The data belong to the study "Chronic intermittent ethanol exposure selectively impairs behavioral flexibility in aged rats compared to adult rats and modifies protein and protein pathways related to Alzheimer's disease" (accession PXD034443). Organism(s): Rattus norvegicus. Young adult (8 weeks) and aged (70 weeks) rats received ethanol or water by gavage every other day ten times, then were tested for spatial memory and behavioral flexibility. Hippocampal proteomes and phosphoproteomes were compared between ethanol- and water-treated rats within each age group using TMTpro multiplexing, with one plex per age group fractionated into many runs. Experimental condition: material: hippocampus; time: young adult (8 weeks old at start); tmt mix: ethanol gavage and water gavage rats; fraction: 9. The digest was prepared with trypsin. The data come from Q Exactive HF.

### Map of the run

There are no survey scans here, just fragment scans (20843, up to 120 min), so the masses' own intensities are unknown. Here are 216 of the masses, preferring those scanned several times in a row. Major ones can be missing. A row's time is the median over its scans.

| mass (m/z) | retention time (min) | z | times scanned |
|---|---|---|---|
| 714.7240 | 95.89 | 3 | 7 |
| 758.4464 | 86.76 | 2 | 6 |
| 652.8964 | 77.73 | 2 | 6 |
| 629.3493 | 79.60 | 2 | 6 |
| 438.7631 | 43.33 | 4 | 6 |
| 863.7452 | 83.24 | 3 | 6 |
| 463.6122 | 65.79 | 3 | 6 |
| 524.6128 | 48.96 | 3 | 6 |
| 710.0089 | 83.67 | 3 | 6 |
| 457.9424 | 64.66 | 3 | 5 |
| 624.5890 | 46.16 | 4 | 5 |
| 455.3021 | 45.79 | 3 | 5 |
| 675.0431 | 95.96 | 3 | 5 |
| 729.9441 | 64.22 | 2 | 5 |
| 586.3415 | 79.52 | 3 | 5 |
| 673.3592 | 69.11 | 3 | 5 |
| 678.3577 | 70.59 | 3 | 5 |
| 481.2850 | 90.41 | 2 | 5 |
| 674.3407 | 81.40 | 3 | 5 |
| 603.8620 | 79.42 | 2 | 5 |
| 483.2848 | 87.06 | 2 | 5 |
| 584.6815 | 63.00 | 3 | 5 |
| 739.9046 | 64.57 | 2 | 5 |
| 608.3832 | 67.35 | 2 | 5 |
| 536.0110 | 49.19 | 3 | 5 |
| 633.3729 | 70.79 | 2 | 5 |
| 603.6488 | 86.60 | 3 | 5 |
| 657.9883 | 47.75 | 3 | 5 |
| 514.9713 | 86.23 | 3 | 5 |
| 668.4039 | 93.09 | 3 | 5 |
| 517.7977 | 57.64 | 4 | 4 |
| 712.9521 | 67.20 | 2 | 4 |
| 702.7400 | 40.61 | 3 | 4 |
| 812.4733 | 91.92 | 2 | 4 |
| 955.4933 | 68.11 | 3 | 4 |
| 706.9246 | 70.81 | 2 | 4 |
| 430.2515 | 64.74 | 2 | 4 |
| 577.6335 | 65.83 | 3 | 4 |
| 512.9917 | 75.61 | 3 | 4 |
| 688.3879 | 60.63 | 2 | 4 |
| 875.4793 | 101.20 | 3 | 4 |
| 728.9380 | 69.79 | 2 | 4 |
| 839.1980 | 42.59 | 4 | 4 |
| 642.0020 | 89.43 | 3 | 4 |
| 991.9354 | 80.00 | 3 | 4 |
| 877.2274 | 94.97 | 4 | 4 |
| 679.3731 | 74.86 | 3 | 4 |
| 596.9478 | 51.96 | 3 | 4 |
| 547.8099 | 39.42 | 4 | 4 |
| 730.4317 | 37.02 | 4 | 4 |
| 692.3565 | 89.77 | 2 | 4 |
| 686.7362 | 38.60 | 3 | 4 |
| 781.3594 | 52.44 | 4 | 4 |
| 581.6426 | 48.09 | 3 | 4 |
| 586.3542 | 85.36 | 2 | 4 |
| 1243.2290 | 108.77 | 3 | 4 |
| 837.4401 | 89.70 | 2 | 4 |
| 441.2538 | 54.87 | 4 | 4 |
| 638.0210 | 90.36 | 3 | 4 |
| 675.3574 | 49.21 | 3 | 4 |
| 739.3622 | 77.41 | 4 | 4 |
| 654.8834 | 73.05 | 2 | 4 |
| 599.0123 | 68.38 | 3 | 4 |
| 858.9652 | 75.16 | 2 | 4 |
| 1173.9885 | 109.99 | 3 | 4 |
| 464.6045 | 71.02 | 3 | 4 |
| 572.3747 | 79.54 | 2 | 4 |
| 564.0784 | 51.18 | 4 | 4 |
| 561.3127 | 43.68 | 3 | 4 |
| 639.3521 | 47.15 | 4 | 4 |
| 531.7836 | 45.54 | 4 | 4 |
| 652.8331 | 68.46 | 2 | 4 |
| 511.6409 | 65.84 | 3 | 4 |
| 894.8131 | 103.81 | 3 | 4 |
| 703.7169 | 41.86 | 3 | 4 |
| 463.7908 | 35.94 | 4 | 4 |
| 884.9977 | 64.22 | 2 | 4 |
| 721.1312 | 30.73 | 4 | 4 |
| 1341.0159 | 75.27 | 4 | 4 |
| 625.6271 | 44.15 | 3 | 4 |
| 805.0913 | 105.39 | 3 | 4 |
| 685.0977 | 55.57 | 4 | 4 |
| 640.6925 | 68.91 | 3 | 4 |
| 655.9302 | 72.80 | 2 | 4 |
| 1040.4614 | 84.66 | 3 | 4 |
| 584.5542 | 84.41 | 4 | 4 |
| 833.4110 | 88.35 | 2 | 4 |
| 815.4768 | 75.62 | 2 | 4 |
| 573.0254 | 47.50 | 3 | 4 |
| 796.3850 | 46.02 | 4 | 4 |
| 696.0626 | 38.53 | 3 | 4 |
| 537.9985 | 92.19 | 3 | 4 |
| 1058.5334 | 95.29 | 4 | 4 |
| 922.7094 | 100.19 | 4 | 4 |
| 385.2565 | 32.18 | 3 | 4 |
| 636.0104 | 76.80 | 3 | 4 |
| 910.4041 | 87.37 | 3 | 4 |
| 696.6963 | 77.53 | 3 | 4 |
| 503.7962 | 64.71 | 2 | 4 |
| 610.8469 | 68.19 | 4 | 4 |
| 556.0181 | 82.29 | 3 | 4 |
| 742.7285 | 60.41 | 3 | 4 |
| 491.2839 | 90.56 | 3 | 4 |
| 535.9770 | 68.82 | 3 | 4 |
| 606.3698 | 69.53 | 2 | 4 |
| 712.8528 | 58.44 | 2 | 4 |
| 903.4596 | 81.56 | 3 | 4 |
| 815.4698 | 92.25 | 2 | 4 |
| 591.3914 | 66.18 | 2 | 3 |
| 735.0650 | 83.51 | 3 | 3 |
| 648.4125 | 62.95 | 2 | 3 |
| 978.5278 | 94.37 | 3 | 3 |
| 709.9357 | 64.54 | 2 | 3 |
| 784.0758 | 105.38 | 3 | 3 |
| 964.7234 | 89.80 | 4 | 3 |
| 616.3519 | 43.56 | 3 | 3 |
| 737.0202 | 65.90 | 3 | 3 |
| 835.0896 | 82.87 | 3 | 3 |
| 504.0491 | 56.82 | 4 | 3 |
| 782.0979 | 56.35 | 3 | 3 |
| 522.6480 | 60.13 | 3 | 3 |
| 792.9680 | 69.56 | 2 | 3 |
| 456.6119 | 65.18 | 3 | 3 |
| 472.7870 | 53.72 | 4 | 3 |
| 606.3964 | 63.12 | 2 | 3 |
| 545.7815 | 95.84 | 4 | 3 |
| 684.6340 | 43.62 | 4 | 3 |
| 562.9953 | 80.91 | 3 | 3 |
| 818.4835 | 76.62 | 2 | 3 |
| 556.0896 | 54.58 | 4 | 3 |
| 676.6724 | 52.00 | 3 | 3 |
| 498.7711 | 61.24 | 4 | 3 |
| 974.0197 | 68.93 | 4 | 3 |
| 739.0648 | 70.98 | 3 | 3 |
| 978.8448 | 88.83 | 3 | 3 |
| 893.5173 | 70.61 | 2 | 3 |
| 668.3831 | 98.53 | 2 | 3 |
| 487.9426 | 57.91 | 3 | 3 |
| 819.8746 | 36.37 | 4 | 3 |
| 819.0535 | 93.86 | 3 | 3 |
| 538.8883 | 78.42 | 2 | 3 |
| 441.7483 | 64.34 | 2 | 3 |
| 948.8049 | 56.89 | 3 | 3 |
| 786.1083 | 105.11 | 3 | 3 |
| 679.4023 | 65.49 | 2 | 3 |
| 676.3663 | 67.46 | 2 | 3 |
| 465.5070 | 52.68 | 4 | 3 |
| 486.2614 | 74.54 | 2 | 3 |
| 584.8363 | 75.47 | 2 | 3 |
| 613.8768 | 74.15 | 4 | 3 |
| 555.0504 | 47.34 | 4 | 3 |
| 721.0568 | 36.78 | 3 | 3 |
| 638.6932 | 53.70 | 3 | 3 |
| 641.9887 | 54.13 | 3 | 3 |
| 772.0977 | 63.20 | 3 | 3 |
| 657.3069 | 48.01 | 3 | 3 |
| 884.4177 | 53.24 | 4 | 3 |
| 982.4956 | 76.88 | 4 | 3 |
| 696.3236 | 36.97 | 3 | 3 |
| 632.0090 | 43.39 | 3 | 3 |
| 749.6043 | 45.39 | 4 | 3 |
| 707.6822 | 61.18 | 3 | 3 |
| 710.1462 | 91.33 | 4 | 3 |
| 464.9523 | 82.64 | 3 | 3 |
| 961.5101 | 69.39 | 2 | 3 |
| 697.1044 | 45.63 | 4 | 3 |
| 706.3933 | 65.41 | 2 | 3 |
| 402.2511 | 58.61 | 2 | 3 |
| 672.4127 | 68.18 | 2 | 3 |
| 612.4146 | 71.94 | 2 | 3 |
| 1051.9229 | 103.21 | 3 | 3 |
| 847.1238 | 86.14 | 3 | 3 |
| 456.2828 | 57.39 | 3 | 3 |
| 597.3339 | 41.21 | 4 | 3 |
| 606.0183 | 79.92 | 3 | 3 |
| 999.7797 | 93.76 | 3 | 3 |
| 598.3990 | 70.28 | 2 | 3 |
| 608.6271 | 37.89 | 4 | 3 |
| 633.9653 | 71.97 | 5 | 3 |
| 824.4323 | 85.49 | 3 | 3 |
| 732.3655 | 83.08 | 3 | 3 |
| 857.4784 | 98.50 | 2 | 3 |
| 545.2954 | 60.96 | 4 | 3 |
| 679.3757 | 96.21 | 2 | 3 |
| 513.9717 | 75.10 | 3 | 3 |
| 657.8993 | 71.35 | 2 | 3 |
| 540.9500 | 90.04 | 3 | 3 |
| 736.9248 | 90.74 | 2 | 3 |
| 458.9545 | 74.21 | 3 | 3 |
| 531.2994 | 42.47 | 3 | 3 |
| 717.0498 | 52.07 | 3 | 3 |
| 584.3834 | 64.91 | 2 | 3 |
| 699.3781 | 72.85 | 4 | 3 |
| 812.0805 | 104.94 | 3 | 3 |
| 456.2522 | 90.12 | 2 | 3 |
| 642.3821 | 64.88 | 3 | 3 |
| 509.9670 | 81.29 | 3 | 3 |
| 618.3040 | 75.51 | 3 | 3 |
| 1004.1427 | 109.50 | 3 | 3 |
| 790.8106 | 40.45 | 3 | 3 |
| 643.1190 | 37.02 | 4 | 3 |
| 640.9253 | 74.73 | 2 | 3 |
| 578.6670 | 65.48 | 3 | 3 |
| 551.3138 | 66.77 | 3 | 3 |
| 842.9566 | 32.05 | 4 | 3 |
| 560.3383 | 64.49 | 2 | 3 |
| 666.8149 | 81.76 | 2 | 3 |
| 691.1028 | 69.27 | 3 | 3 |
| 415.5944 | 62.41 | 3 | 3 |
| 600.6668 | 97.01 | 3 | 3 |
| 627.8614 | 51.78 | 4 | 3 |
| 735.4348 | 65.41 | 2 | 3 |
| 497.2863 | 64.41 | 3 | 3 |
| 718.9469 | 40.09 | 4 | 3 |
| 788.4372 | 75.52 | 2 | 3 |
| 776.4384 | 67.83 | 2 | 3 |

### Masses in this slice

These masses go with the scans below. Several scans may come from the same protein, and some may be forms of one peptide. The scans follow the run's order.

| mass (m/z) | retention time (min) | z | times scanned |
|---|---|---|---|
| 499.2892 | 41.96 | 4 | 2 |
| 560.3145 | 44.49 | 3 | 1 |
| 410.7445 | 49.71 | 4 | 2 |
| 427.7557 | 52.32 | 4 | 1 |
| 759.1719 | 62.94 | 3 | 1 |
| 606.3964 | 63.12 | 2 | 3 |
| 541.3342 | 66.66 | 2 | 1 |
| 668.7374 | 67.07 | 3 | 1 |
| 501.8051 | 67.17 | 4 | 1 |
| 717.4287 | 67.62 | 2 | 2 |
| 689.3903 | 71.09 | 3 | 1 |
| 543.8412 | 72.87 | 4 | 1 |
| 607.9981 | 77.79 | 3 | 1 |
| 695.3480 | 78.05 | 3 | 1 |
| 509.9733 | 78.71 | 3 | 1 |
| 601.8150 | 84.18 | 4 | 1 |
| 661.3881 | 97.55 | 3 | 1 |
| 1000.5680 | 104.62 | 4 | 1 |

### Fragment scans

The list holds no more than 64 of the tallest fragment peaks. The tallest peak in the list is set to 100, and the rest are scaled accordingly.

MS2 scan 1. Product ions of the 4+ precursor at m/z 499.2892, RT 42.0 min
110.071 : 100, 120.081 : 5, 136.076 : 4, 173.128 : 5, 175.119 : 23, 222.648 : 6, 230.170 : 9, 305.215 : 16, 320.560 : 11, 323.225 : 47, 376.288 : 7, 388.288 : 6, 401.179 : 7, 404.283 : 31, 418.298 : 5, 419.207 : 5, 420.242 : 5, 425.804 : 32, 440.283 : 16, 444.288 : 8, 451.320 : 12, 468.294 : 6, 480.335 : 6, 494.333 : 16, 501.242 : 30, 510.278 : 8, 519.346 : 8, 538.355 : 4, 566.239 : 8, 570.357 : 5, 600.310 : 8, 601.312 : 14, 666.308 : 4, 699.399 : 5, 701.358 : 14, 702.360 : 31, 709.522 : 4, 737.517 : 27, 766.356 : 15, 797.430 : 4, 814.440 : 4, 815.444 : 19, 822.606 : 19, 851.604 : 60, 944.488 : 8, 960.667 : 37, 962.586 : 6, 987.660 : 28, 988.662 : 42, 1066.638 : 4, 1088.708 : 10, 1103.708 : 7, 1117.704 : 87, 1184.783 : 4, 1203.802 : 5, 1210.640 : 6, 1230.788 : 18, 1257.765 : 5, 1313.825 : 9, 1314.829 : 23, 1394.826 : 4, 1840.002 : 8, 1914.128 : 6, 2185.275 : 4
Annotated peaks: 110.071 imm H | 175.119 y1 | 305.215 cleaved tag | 401.179 y3-NH3 | 425.804 b2(2+) | 494.333 b3(2+) | 501.242 y4-CH4SO | 600.310 y5-CH4SO | 701.358 y6-CH4SO | 709.522 a1 | 737.517 b1 | 814.440 y7-CH4SO | 822.606 a2 | 987.660 b3
Proposed peptide: (tmtpro)-K(tmtpro)LHELTVM(ox)QDR (prob. 0.99)

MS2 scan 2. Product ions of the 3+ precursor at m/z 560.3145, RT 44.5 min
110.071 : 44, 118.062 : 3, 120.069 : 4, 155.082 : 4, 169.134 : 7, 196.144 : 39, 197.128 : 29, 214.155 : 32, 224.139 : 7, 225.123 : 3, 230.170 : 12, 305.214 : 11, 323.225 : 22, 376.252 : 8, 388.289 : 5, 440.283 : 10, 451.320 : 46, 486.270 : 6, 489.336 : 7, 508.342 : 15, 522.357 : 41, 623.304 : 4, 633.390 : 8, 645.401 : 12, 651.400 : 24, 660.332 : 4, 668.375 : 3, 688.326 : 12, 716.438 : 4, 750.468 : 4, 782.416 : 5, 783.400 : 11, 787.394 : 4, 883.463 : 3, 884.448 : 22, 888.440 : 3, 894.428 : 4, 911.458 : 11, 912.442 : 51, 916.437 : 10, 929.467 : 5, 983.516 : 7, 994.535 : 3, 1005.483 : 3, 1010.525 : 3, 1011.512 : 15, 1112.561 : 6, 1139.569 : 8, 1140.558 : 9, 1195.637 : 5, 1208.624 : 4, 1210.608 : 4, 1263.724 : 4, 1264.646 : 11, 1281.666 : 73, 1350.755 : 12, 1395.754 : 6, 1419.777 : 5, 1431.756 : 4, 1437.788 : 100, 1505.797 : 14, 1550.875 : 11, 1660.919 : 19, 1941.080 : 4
Annotated peaks: 214.155 a2 | 224.139 b2-H2O | 225.123 b2-NH3 | 305.214 cleaved tag | 451.320 y1 | 522.357 y2 | 633.390 y3-H2O | 651.400 y3 | 668.375 b6-NH3 | 750.468 y4 | 782.416 b7-H2O | 783.400 b7-NH3 | 911.458 b8-H2O | 912.442 b8-NH3 | 929.467 b8 | 994.535 y6 | 1010.525 b9-H2O | 1011.512 b9-NH3 | 1139.569 b10-H2O | 1140.558 b10-NH3 | 1210.608 b11-H2O | 1263.724 y8 | 1350.755 y9 | 1419.777 y10-H2O | 1437.788 y10 | 1550.875 y11
Proposed peptide: QISSLRDEVEAK(tmtpro) (prob. 0.99)

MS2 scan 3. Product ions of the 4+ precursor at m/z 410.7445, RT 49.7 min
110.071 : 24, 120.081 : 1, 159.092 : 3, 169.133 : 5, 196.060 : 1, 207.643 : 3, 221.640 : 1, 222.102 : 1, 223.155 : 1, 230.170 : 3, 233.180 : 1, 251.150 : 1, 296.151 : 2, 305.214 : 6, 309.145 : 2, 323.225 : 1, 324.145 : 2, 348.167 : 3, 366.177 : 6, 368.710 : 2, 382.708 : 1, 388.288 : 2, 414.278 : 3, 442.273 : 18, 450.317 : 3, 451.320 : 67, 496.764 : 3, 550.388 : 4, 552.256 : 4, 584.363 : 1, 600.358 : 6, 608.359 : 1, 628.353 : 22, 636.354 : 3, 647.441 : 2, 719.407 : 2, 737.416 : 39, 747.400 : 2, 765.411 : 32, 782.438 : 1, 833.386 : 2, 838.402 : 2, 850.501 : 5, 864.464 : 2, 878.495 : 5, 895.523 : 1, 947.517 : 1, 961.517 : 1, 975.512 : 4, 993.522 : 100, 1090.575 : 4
Annotated peaks: 110.071 imm H | 159.092 imm W | 221.640 b1(2+) | 223.155 internal HI-CO | 251.150 internal HI | 296.151 internal WH-CO | 305.214 cleaved tag | 324.145 internal WH | 366.177 internal HID | 414.278 a1 | 442.273 b1 | 451.320 y1 | 550.388 y2 | 552.256 internal WHID | 600.358 a2 | 628.353 b2 | 647.441 y3 | 737.416 a3 | 747.400 b3-H2O | 765.411 b3 | 850.501 a4 | 878.495 b4 | 975.512 b5-H2O | 993.522 b5 | 1090.575 b6
Proposed peptide: (tmtpro)-HWHIDPVK(tmtpro) (prob. 0.99)

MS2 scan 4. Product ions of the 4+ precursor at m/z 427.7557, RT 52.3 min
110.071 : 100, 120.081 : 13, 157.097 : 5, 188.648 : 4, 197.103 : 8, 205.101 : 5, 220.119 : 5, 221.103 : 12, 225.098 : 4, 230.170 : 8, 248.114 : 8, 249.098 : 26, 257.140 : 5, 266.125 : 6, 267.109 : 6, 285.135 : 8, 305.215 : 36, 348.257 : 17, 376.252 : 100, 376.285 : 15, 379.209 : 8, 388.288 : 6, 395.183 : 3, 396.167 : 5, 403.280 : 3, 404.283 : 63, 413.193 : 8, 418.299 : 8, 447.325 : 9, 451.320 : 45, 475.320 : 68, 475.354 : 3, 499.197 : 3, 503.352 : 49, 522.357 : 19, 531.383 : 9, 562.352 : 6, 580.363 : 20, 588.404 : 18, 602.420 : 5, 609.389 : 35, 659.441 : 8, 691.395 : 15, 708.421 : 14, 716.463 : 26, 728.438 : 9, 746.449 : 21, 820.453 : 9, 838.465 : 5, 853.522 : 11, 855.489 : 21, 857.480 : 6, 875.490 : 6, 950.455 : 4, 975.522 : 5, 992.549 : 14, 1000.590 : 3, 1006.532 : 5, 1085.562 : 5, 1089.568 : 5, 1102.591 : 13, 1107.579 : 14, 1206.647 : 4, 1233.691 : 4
Annotated peaks: 110.071 imm H | 120.081 imm F | 257.140 internal HF-CO | 266.125 internal QH | 285.135 internal HF | 305.215 cleaved tag | 348.257 a1 | 376.252 b1 | 379.209 internal IQH | 413.193 internal QHF | 447.325 a2 | 451.320 y1 | 475.320 b2 | 562.352 y2-H2O | 580.363 y2 | 588.404 b3 | 691.395 y3-NH3 | 708.421 y3 | 716.463 b4 | 838.465 y4-NH3 | 853.522 b5 | 855.489 y4 | 975.522 y5-NH3 | 992.549 y5 | 1000.590 b6 | 1102.591 y6-H2O | 1233.691 y7
Proposed peptide: (tmtpro)-AVIQHFQEK(tmtpro) (prob. 0.99)

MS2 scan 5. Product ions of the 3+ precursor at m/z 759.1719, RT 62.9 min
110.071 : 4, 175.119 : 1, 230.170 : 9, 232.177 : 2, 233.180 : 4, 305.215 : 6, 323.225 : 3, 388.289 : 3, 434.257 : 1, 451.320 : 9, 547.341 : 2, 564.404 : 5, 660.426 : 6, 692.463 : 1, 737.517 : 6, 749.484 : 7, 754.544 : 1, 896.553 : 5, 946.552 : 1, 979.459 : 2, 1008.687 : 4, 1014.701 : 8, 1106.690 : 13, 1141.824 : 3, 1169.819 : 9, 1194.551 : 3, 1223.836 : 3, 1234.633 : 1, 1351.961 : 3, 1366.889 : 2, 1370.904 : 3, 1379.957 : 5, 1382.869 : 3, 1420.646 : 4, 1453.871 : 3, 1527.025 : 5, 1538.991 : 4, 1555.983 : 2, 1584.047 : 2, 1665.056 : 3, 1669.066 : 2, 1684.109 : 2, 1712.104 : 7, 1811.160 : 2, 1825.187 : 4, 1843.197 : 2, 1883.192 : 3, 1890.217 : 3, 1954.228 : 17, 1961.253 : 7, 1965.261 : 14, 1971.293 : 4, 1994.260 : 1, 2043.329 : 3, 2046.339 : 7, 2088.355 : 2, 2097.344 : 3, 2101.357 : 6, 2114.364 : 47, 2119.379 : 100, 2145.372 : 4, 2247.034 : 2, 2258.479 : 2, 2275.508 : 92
Annotated peaks: 305.215 cleaved tag | 451.320 y1 | 564.404 y2 | 692.463 y3 | 737.517 b1 | 749.484 y4 | 896.553 y5 | 1106.690 y7 | 1141.824 a2 | 1169.819 b2 | 1351.961 a4 | 1379.957 b4 | 1527.025 b5 | 1538.991 y8 | 1584.047 b6 | 1684.109 a7 | 1712.104 b7 | 1825.187 b8 | 2275.508 precursor
Proposed peptide: (tmtpro)-K(tmtpro)K(tmtpro)PLFGQLK(tmtpro) (prob. 0.99)

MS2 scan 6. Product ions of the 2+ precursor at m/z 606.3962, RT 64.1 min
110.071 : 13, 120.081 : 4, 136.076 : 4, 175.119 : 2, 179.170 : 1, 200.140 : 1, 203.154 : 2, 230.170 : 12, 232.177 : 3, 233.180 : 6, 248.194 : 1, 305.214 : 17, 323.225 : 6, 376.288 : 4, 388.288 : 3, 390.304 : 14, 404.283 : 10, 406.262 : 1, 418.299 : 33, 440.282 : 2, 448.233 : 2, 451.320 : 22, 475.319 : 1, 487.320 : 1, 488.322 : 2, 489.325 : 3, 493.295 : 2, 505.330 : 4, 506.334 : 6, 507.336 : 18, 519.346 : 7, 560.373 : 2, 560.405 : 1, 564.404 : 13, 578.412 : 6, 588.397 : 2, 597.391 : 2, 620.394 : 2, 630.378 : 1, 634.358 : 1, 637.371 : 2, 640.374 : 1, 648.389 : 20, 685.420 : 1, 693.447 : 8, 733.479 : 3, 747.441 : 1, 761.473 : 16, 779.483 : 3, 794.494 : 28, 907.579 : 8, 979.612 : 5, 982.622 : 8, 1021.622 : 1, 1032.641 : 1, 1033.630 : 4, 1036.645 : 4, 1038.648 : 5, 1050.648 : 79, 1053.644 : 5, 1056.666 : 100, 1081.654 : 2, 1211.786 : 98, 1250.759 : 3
Annotated peaks: nothing assigned
Proposed peptide: unknown

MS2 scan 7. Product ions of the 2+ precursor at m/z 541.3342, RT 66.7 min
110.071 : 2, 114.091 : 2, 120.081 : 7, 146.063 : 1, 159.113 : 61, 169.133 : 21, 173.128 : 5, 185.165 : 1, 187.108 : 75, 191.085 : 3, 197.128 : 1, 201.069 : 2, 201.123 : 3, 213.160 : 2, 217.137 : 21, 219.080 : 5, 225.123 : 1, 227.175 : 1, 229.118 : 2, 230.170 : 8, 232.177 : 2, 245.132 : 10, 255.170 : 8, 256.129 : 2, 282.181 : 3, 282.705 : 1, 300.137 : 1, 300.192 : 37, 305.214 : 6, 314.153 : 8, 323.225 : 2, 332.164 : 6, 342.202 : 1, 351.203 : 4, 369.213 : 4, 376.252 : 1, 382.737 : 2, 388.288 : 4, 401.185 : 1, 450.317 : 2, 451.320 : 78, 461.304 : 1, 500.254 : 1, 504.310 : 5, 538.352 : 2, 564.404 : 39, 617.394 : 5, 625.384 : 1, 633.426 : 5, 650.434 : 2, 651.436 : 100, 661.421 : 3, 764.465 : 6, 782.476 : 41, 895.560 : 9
Annotated peaks: 159.113 a2 | 173.128 internal SL-CO | 185.165 internal VL-CO | 187.108 b2 | 191.085 internal MS-CO | 201.069 internal MS-H2O | 201.123 internal SL | 213.160 internal VL | 217.137 internal LM-CO | 219.080 internal MS | 245.132 internal LM | 282.181 b3-H2O | 300.192 b3 | 305.214 cleaved tag | 314.153 internal LMS-H2O | 332.164 internal LMS | 382.737 y4-H2O(2+) | 451.320 y1 | 500.254 b5-H2O | 564.404 y2 | 633.426 y3-H2O | 651.436 y3 | 764.465 y4-H2O | 782.476 y4 | 895.560 y5
Proposed peptide: SVLMSLK(tmtpro) (prob. 0.98)

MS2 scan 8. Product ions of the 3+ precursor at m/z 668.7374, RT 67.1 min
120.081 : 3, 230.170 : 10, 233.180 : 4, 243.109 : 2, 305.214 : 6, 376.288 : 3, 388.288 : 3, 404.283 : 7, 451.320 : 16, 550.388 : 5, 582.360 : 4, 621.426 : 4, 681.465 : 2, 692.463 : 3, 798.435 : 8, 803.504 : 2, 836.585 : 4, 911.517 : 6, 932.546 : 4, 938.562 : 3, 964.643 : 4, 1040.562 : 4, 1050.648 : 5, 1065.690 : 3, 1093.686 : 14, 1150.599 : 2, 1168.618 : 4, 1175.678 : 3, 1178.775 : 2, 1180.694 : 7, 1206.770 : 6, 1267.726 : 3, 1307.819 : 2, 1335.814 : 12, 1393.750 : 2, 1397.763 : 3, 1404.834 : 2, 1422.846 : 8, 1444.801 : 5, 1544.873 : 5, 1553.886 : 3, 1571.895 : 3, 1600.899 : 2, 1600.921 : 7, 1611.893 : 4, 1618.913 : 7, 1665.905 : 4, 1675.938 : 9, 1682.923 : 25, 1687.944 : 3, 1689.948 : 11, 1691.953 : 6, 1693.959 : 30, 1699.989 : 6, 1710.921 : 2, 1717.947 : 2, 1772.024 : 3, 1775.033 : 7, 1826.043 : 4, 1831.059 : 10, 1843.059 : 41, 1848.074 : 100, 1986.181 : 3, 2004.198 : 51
Annotated peaks: 305.214 cleaved tag | 376.288 a1 | 404.283 b1 | 451.320 y1 | 582.360 y2 | 798.435 y4 | 836.585 b2 | 911.517 y5 | 964.643 b3 | 1040.562 y6 | 1065.690 a4 | 1093.686 b4 | 1150.599 y7-H2O | 1168.618 y7 | 1178.775 a5 | 1206.770 b5 | 1307.819 a6 | 1335.814 b6 | 1404.834 b7-H2O | 1422.846 b7 | 1553.886 b8 | 1600.921 y8 | 2004.198 precursor
Proposed peptide: (tmtpro)-VK(tmtpro)QELESMK(tmtpro) (prob. 0.99)

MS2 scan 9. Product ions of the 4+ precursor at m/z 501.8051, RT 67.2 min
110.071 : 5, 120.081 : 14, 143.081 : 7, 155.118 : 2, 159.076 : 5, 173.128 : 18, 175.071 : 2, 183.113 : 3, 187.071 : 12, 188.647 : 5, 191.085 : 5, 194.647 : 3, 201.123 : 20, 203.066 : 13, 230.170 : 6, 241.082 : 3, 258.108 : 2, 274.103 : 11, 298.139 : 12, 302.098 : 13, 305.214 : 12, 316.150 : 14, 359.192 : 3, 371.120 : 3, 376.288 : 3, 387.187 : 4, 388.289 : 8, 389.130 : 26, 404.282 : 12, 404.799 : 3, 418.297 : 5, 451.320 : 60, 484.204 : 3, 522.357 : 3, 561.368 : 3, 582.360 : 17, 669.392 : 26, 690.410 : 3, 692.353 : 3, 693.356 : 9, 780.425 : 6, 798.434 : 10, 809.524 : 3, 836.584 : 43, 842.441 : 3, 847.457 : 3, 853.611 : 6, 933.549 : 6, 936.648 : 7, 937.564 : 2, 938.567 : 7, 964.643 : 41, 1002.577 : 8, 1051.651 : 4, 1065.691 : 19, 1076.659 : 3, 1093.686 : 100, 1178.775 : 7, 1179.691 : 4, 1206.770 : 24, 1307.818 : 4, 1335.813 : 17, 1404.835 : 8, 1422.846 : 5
The same neutral mass as scan 8, at another charge and at about the same time. Shared peaks include scan 8's b3, b4, b5, b6, b7, y1, y2 and y4.
Annotated peaks: 258.108 internal QE | 305.214 cleaved tag | 376.288 a1 | 404.282 b1 | 451.320 y1 | 561.368 internal K(tmtpro)Q | 582.360 y2 | 669.392 y3 | 690.410 internal K(tmtpro)QE | 780.425 y4-H2O | 798.434 y4 | 836.584 b2 | 936.648 a3 | 964.643 b3 | 1065.691 a4 | 1076.659 b4-NH3 | 1093.686 b4 | 1178.775 a5 | 1206.770 b5 | 1307.818 a6 | 1335.813 b6 | 1404.835 b7-H2O | 1422.846 b7
Proposed peptide: (tmtpro)-VK(tmtpro)QELESMK(tmtpro) (prob. 0.99)

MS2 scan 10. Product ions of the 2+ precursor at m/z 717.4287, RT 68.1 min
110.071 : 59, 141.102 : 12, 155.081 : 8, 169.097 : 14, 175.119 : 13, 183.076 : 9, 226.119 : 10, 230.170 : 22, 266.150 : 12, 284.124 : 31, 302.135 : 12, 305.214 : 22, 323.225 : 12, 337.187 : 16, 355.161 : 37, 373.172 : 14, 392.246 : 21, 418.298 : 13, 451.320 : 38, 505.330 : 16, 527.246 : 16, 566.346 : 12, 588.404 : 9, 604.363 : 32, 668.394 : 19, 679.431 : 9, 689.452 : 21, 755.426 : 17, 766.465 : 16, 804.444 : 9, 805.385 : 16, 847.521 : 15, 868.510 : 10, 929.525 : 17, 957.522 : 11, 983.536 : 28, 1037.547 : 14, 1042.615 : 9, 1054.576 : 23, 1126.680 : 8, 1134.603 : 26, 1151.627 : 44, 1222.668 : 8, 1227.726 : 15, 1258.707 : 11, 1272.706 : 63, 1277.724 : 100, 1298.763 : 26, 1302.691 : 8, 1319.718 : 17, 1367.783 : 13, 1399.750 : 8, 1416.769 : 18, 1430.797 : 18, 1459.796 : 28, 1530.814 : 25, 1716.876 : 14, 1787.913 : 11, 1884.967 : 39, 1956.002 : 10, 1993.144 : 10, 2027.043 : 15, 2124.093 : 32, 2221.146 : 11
Annotated peaks: 305.214 cleaved tag | 392.246 b1 | 451.320 y1 | 505.330 b2 | 566.346 y2 | 668.394 b3 | 679.431 y3 | 755.426 b4 | 766.465 y4 | 868.510 b5 | 929.525 y5 | 983.536 b6 | 1042.615 y6
Proposed peptide: (tmtpro)-SIYSLDK(tmtpro) (prob. 0.99)

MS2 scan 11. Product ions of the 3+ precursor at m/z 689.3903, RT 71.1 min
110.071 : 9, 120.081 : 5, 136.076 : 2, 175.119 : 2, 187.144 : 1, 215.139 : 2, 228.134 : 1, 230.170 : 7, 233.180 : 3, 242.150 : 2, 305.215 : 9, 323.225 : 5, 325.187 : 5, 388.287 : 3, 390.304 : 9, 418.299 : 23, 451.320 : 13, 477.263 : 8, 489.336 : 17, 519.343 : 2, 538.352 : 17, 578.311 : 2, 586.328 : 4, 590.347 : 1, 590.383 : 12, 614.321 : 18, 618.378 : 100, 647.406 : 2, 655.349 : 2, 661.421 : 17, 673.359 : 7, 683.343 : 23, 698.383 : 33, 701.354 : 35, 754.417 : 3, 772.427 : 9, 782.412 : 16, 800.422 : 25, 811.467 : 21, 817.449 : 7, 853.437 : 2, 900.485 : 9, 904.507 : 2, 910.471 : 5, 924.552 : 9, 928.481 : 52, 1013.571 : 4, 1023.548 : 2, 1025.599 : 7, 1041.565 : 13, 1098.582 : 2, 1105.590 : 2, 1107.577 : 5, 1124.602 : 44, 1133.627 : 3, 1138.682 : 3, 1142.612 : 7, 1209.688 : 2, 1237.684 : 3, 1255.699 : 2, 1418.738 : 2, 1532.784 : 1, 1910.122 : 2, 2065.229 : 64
Annotated peaks: 110.071 imm H | 187.144 internal LT-CO | 215.139 internal LT | 228.134 internal VQ | 242.150 internal QL | 305.215 cleaved tag | 451.320 y1 | 477.263 b2 | 538.352 y2 | 586.328 a3 | 614.321 b3 | 673.359 a4 | 683.343 b4-H2O | 698.383 y3 | 701.354 b4 | 772.427 a5 | 782.412 b5-H2O | 800.422 b5 | 811.467 y4 | 900.485 a6 | 910.471 b6-H2O | 924.552 y5 | 928.481 b6 | 1013.571 a7 | 1023.548 b7-H2O | 1025.599 y6 | 1041.565 b7 | 1124.602 b8-H2O | 1138.682 y7 | 1142.612 b8 | 1237.684 b9-H2O | 1255.699 b9
Proposed peptide: (tmtpro)-GDHSVQLTLLC(cam)SK(tmtpro) (prob. 0.99)

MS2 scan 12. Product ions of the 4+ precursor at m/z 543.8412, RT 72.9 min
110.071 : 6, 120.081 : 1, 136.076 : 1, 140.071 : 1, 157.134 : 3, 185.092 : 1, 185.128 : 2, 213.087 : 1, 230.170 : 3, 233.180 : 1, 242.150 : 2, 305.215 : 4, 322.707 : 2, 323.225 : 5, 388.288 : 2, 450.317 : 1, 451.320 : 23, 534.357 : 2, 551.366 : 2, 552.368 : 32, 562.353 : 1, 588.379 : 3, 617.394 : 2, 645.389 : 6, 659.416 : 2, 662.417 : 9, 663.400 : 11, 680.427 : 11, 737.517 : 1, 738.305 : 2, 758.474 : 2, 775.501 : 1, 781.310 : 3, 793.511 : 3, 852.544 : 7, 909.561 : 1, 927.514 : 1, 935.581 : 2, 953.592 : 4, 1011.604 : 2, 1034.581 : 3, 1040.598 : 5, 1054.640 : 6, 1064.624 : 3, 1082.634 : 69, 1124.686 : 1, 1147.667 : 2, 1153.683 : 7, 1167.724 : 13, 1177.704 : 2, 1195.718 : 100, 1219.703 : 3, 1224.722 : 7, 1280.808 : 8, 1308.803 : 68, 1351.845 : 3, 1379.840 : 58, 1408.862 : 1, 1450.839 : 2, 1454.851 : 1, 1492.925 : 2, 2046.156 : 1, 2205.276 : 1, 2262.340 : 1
Annotated peaks: 157.134 internal LA-CO | 185.128 internal LA | 242.150 internal LQ | 305.215 cleaved tag | 451.320 y1 | 534.357 y2-H2O | 552.368 y2 | 662.417 y3-H2O | 663.400 y3-NH3 | 680.427 y3 | 737.517 b1 | 775.501 y4-H2O | 793.511 y4 | 852.544 b2 | 935.581 b3-H2O | 953.592 b3 | 1054.640 a4 | 1064.624 b4-H2O | 1082.634 b4 | 1167.724 a5 | 1177.704 b5-H2O | 1195.718 b5 | 1280.808 a6 | 1308.803 b6 | 1351.845 a7 | 1379.840 b7 | 1492.925 b8
Proposed peptide: (tmtpro)-K(tmtpro)DTELLALQTK(tmtpro) (prob. 0.95)

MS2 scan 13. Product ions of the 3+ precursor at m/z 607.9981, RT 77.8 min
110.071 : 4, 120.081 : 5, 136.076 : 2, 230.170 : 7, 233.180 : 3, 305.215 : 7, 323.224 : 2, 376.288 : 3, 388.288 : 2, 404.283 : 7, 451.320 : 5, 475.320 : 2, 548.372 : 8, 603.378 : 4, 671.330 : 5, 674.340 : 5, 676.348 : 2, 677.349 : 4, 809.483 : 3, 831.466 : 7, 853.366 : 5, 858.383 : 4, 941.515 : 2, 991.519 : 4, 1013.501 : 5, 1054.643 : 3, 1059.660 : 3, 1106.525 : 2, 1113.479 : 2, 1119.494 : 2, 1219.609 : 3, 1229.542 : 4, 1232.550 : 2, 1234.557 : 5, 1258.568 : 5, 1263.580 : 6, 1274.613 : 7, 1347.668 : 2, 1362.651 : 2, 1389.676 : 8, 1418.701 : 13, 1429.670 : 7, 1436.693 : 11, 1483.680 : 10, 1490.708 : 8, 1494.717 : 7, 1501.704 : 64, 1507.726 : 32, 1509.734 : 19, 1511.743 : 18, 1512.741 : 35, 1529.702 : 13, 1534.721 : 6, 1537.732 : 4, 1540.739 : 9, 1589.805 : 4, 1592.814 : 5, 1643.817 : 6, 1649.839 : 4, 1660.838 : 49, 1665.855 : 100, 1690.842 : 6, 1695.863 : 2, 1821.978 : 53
Annotated peaks: 120.081 imm F | 305.215 cleaved tag | 376.288 a1 | 404.283 b1 | 451.320 y1 | 475.320 b2 | 548.372 y2 | 603.378 b3 | 674.340 y8(2+) | 809.483 y4 | 1013.501 b6 | 1106.525 y6 | 1219.609 y7 | 1274.613 b8 | 1347.668 y8 | 1418.701 y9 | 1821.978 precursor
Proposed peptide: (tmtpro)-VAQLC(cam)DFNPK(tmtpro) plus a sodium ion in place of a proton (+21.982 Da), site not determined (prob. 0.40) / other (prob. 0.60)

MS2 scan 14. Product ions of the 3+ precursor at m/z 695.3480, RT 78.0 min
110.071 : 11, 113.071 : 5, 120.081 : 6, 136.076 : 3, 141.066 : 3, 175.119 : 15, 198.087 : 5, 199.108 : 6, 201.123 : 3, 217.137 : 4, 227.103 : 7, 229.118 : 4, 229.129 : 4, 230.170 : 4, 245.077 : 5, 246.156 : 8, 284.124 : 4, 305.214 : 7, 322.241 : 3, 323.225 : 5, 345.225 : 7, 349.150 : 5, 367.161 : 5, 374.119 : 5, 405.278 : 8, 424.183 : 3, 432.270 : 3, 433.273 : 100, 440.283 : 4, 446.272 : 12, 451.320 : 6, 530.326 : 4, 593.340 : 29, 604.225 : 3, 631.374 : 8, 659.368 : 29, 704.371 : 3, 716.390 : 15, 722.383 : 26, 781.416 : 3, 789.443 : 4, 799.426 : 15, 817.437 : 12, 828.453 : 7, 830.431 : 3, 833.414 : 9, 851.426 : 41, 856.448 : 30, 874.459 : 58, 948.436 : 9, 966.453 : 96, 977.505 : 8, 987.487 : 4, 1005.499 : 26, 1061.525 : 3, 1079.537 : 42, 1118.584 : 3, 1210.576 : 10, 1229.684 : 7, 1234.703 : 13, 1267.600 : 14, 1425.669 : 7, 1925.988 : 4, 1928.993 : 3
Annotated peaks: 120.081 imm F | 175.119 y1 | 199.108 internal PE-CO | 201.123 internal TV | 227.103 internal PE | 229.118 internal ID | 229.129 y2-NH3 | 245.077 internal DE | 246.156 y2 | 284.124 internal PEG | 305.214 cleaved tag | 345.225 y3 | 374.119 internal DEE | 405.278 a1 | 433.273 b1 | 446.272 y4 | 530.326 b2 | 593.340 y5 | 631.374 a3 | 659.368 b3 | 704.371 y6-H2O | 716.390 b4 | 722.383 y6 | 789.443 a5 | 799.426 b5-H2O | 817.437 b5 | 833.414 y7-H2O | 851.426 y7 | 856.448 b6-H2O | 874.459 b6 | 948.436 y8-H2O | 966.453 y8 | 977.505 a7 | 987.487 b7-H2O | 1005.499 b7 | 1061.525 y9-H2O | 1079.537 y9 | 1118.584 b8 | 1210.576 y10 | 1267.600 y11 | 1425.669 y13
Proposed peptide: (tmtpro)-QPEGTGMIDEEFTVAR (prob. 0.99)

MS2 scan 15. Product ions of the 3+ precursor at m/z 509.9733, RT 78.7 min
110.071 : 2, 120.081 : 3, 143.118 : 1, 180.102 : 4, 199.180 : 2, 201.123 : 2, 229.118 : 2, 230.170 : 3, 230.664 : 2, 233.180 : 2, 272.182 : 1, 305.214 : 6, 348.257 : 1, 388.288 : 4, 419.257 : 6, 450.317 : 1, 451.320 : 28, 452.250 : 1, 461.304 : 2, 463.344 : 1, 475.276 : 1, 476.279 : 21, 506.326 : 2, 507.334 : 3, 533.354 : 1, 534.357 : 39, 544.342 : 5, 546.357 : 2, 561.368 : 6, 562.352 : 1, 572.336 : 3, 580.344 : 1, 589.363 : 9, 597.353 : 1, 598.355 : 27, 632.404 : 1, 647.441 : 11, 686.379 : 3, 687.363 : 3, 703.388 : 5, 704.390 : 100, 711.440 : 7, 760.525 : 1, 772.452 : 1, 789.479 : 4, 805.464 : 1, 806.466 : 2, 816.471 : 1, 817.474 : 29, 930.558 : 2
Annotated peaks: 201.123 internal ID-CO | 229.118 internal ID | 305.214 cleaved tag | 419.257 b1 | 451.320 y1 | 476.279 b2 | 534.357 y2-CH4SO | 561.368 a3 | 572.336 b3-NH3 | 580.344 y2-H2O | 589.363 b3 | 598.355 y2 | 647.441 y3-CH4SO | 686.379 b4-H2O | 687.363 b4-NH3 | 704.390 b4 | 711.440 y3 | 760.525 y4-CH4SO | 789.479 a5 | 817.474 b5 | 930.558 b6
Proposed peptide: (tmtpro)-NGIDLLM(ox)K(tmtpro) (prob. 0.99)

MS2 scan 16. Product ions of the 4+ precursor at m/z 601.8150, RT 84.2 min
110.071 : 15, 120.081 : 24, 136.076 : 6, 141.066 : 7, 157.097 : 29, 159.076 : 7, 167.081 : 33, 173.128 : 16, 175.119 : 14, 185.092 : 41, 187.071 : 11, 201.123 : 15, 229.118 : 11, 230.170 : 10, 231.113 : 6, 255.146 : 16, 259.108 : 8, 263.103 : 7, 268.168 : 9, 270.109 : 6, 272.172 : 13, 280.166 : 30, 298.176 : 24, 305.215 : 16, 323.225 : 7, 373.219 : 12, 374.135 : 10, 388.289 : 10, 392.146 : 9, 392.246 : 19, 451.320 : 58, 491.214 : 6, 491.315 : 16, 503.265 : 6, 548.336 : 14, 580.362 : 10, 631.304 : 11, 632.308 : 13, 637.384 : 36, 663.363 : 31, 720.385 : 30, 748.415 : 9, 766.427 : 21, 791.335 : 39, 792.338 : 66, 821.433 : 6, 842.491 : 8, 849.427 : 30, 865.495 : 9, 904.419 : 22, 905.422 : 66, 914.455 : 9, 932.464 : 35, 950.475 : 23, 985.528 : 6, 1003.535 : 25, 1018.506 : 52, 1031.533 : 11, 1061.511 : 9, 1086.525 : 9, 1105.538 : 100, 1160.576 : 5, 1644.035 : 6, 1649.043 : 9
Annotated peaks: 120.081 imm F | 305.215 cleaved tag | 374.135 internal EFD-H2O | 392.146 internal EFD | 392.246 b1 | 451.320 y1 | 491.214 internal VEFD | 491.315 b2 | 548.336 b3 | 580.362 y2 | 637.384 y3 | 663.363 b4 | 720.385 b5 | 748.415 y4-H2O | 766.427 y4 | 821.433 a6 | 849.427 b6 | 865.495 y5 | 932.464 b7-H2O | 950.475 b7 | 1031.533 b8-H2O | 1160.576 b9-H2O
Proposed peptide: (tmtpro)-SVGDGETVEFDVVEGEK(tmtpro) (prob. 0.99)

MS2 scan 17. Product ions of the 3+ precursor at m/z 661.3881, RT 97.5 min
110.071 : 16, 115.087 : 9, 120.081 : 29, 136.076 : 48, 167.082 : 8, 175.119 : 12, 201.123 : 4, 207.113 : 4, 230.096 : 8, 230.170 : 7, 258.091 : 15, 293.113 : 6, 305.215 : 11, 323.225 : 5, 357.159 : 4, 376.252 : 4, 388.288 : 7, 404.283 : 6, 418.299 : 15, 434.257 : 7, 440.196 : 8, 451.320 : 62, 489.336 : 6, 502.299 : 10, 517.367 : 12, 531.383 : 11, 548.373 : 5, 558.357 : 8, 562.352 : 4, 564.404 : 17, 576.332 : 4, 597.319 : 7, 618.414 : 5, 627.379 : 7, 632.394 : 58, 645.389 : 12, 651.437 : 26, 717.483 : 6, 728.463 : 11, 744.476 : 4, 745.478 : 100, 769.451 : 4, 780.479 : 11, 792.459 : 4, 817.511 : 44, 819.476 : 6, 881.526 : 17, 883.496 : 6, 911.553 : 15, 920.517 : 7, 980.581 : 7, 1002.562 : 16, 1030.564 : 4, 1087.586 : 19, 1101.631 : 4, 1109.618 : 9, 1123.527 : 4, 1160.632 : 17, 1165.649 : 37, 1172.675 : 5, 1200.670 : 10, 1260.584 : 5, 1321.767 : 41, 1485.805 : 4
Annotated peaks: 305.215 cleaved tag | 357.159 internal PC(cam)V | 418.299 b1 | 451.320 y1 | 517.367 b2 | 564.404 y2 | 632.394 b3 | 651.437 y3 | 717.483 a4 | 745.478 b4 | 780.479 y4 | 881.526 y5 | 1002.562 b6 | 1101.631 b7
Proposed peptide: (tmtpro)-LVDLPC(cam)VTESLK(tmtpro) (prob. 0.99)

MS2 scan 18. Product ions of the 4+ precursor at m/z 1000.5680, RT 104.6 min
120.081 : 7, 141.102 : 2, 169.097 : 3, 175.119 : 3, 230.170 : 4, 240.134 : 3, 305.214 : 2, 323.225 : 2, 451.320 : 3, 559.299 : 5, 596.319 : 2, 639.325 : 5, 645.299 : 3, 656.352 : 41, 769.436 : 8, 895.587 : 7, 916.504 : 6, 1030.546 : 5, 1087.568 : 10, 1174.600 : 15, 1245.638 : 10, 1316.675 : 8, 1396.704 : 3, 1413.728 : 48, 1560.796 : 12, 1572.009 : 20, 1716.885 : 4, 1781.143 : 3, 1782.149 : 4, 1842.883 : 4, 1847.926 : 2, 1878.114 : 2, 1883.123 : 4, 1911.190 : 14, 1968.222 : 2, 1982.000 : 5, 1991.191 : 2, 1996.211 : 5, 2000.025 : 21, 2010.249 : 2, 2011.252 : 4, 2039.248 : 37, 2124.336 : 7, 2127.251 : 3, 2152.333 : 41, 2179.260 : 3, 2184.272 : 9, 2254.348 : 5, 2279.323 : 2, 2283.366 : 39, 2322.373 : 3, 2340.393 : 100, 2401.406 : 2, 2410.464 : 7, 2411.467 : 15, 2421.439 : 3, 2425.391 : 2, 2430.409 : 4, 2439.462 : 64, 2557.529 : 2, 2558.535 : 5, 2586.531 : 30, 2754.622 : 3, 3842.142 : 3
Annotated peaks: 120.081 imm F | 141.102 internal PA-CO | 169.097 internal PA | 175.119 y1 | 240.134 internal PAA | 305.214 cleaved tag | 559.299 y4 | 639.325 y5-NH3 | 656.352 y5 | 769.436 y6 | 895.587 b3 | 916.504 y7 | 1030.546 y8 | 1087.568 y9 | 1174.600 y10 | 1245.638 y11 | 1316.675 y12 | 1396.704 y13-NH3 | 1413.728 y13 | 1560.796 y14 | 1572.009 b6 | 1716.885 y16 | 1782.149 b8 | 1847.926 y17 | 1911.190 b9 | 2011.252 a10 | 2039.248 b10 | 2124.336 a11 | 2152.333 b11 | 2283.366 b12 | 2322.373 b13-H2O | 2340.393 b13 | 2411.467 a14 | 2421.439 b14-H2O | 2439.462 b14 | 2558.535 a15 | 2586.531 b15 | 2754.622 b17
Proposed peptide: (tmtpro)-GTK(tmtpro)PFK(tmtpro)PLEQLMGVFPAASGNFLPPTWR (prob. 0.99)

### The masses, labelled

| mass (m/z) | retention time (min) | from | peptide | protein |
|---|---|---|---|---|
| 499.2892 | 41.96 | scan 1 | (tmtpro)-K(tmtpro)LHELTVM(ox)QDR | Kif5b |
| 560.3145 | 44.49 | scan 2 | QISSLRDEVEAK(tmtpro) | Kif5b |
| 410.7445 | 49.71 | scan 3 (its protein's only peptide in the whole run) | (tmtpro)-HWHIDPVK(tmtpro) | B3glct (rests on one peptide) |
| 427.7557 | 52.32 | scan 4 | (tmtpro)-AVIQHFQEK(tmtpro) | App |
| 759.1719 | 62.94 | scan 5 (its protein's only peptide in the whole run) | (tmtpro)-K(tmtpro)K(tmtpro)PLFGQLK(tmtpro) | Mtmr12 (rests on one peptide) |
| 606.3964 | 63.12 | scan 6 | not assigned | - |
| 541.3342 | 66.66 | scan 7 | SVLMSLK(tmtpro) | Cltb |
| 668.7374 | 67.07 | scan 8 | (tmtpro)-VK(tmtpro)QELESMK(tmtpro) | Erc1 |
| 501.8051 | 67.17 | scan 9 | (tmtpro)-VK(tmtpro)QELESMK(tmtpro) | Erc1 |
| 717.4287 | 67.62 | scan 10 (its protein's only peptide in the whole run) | (tmtpro)-SIYSLDK(tmtpro) | Mrpl58 (rests on one peptide) |
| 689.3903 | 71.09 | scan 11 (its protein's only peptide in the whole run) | (tmtpro)-GDHSVQLTLLC(cam)SK(tmtpro) | Zfr2 (rests on one peptide) |
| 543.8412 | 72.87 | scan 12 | (tmtpro)-K(tmtpro)DTELLALQTK(tmtpro) | Erc1 |
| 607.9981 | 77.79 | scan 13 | (tmtpro)-VAQLC(cam)DFNPK(tmtpro) plus a sodium ion in place of a proton (+21.982 Da), site not determined (only a guess) | Cltb, if the peptide is right |
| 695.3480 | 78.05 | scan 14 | (tmtpro)-QPEGTGMIDEEFTVAR | Kif5b |
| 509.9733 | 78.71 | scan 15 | (tmtpro)-NGIDLLM(ox)K(tmtpro) | Arpc5l |
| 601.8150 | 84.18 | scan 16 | (tmtpro)-SVGDGETVEFDVVEGEK(tmtpro) | Ybx1 (or a close relative) |
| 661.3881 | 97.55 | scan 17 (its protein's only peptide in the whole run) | (tmtpro)-LVDLPC(cam)VTESLK(tmtpro) | Taf7 (rests on one peptide) |
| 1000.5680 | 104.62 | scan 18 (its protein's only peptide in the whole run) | (tmtpro)-GTK(tmtpro)PFK(tmtpro)PLEQLMGVFPAASGNFLPPTWR | Xrn2 (rests on one peptide) |

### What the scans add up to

- Scans 1, 2 and 14: 3 peptides of Kinesin-1 heavy chain (Kif5b, Q2PQA9). These scans cover residues 576-591, 715-726 and 764-774 of its 963 residues.
- Scans 8, 9 and 12: 2 peptides of ELKS/Rab6-interacting/CAST family member 1 (Erc1, Q811U3). These scans cover residues 450-460 and 816-824 of its 948 residues.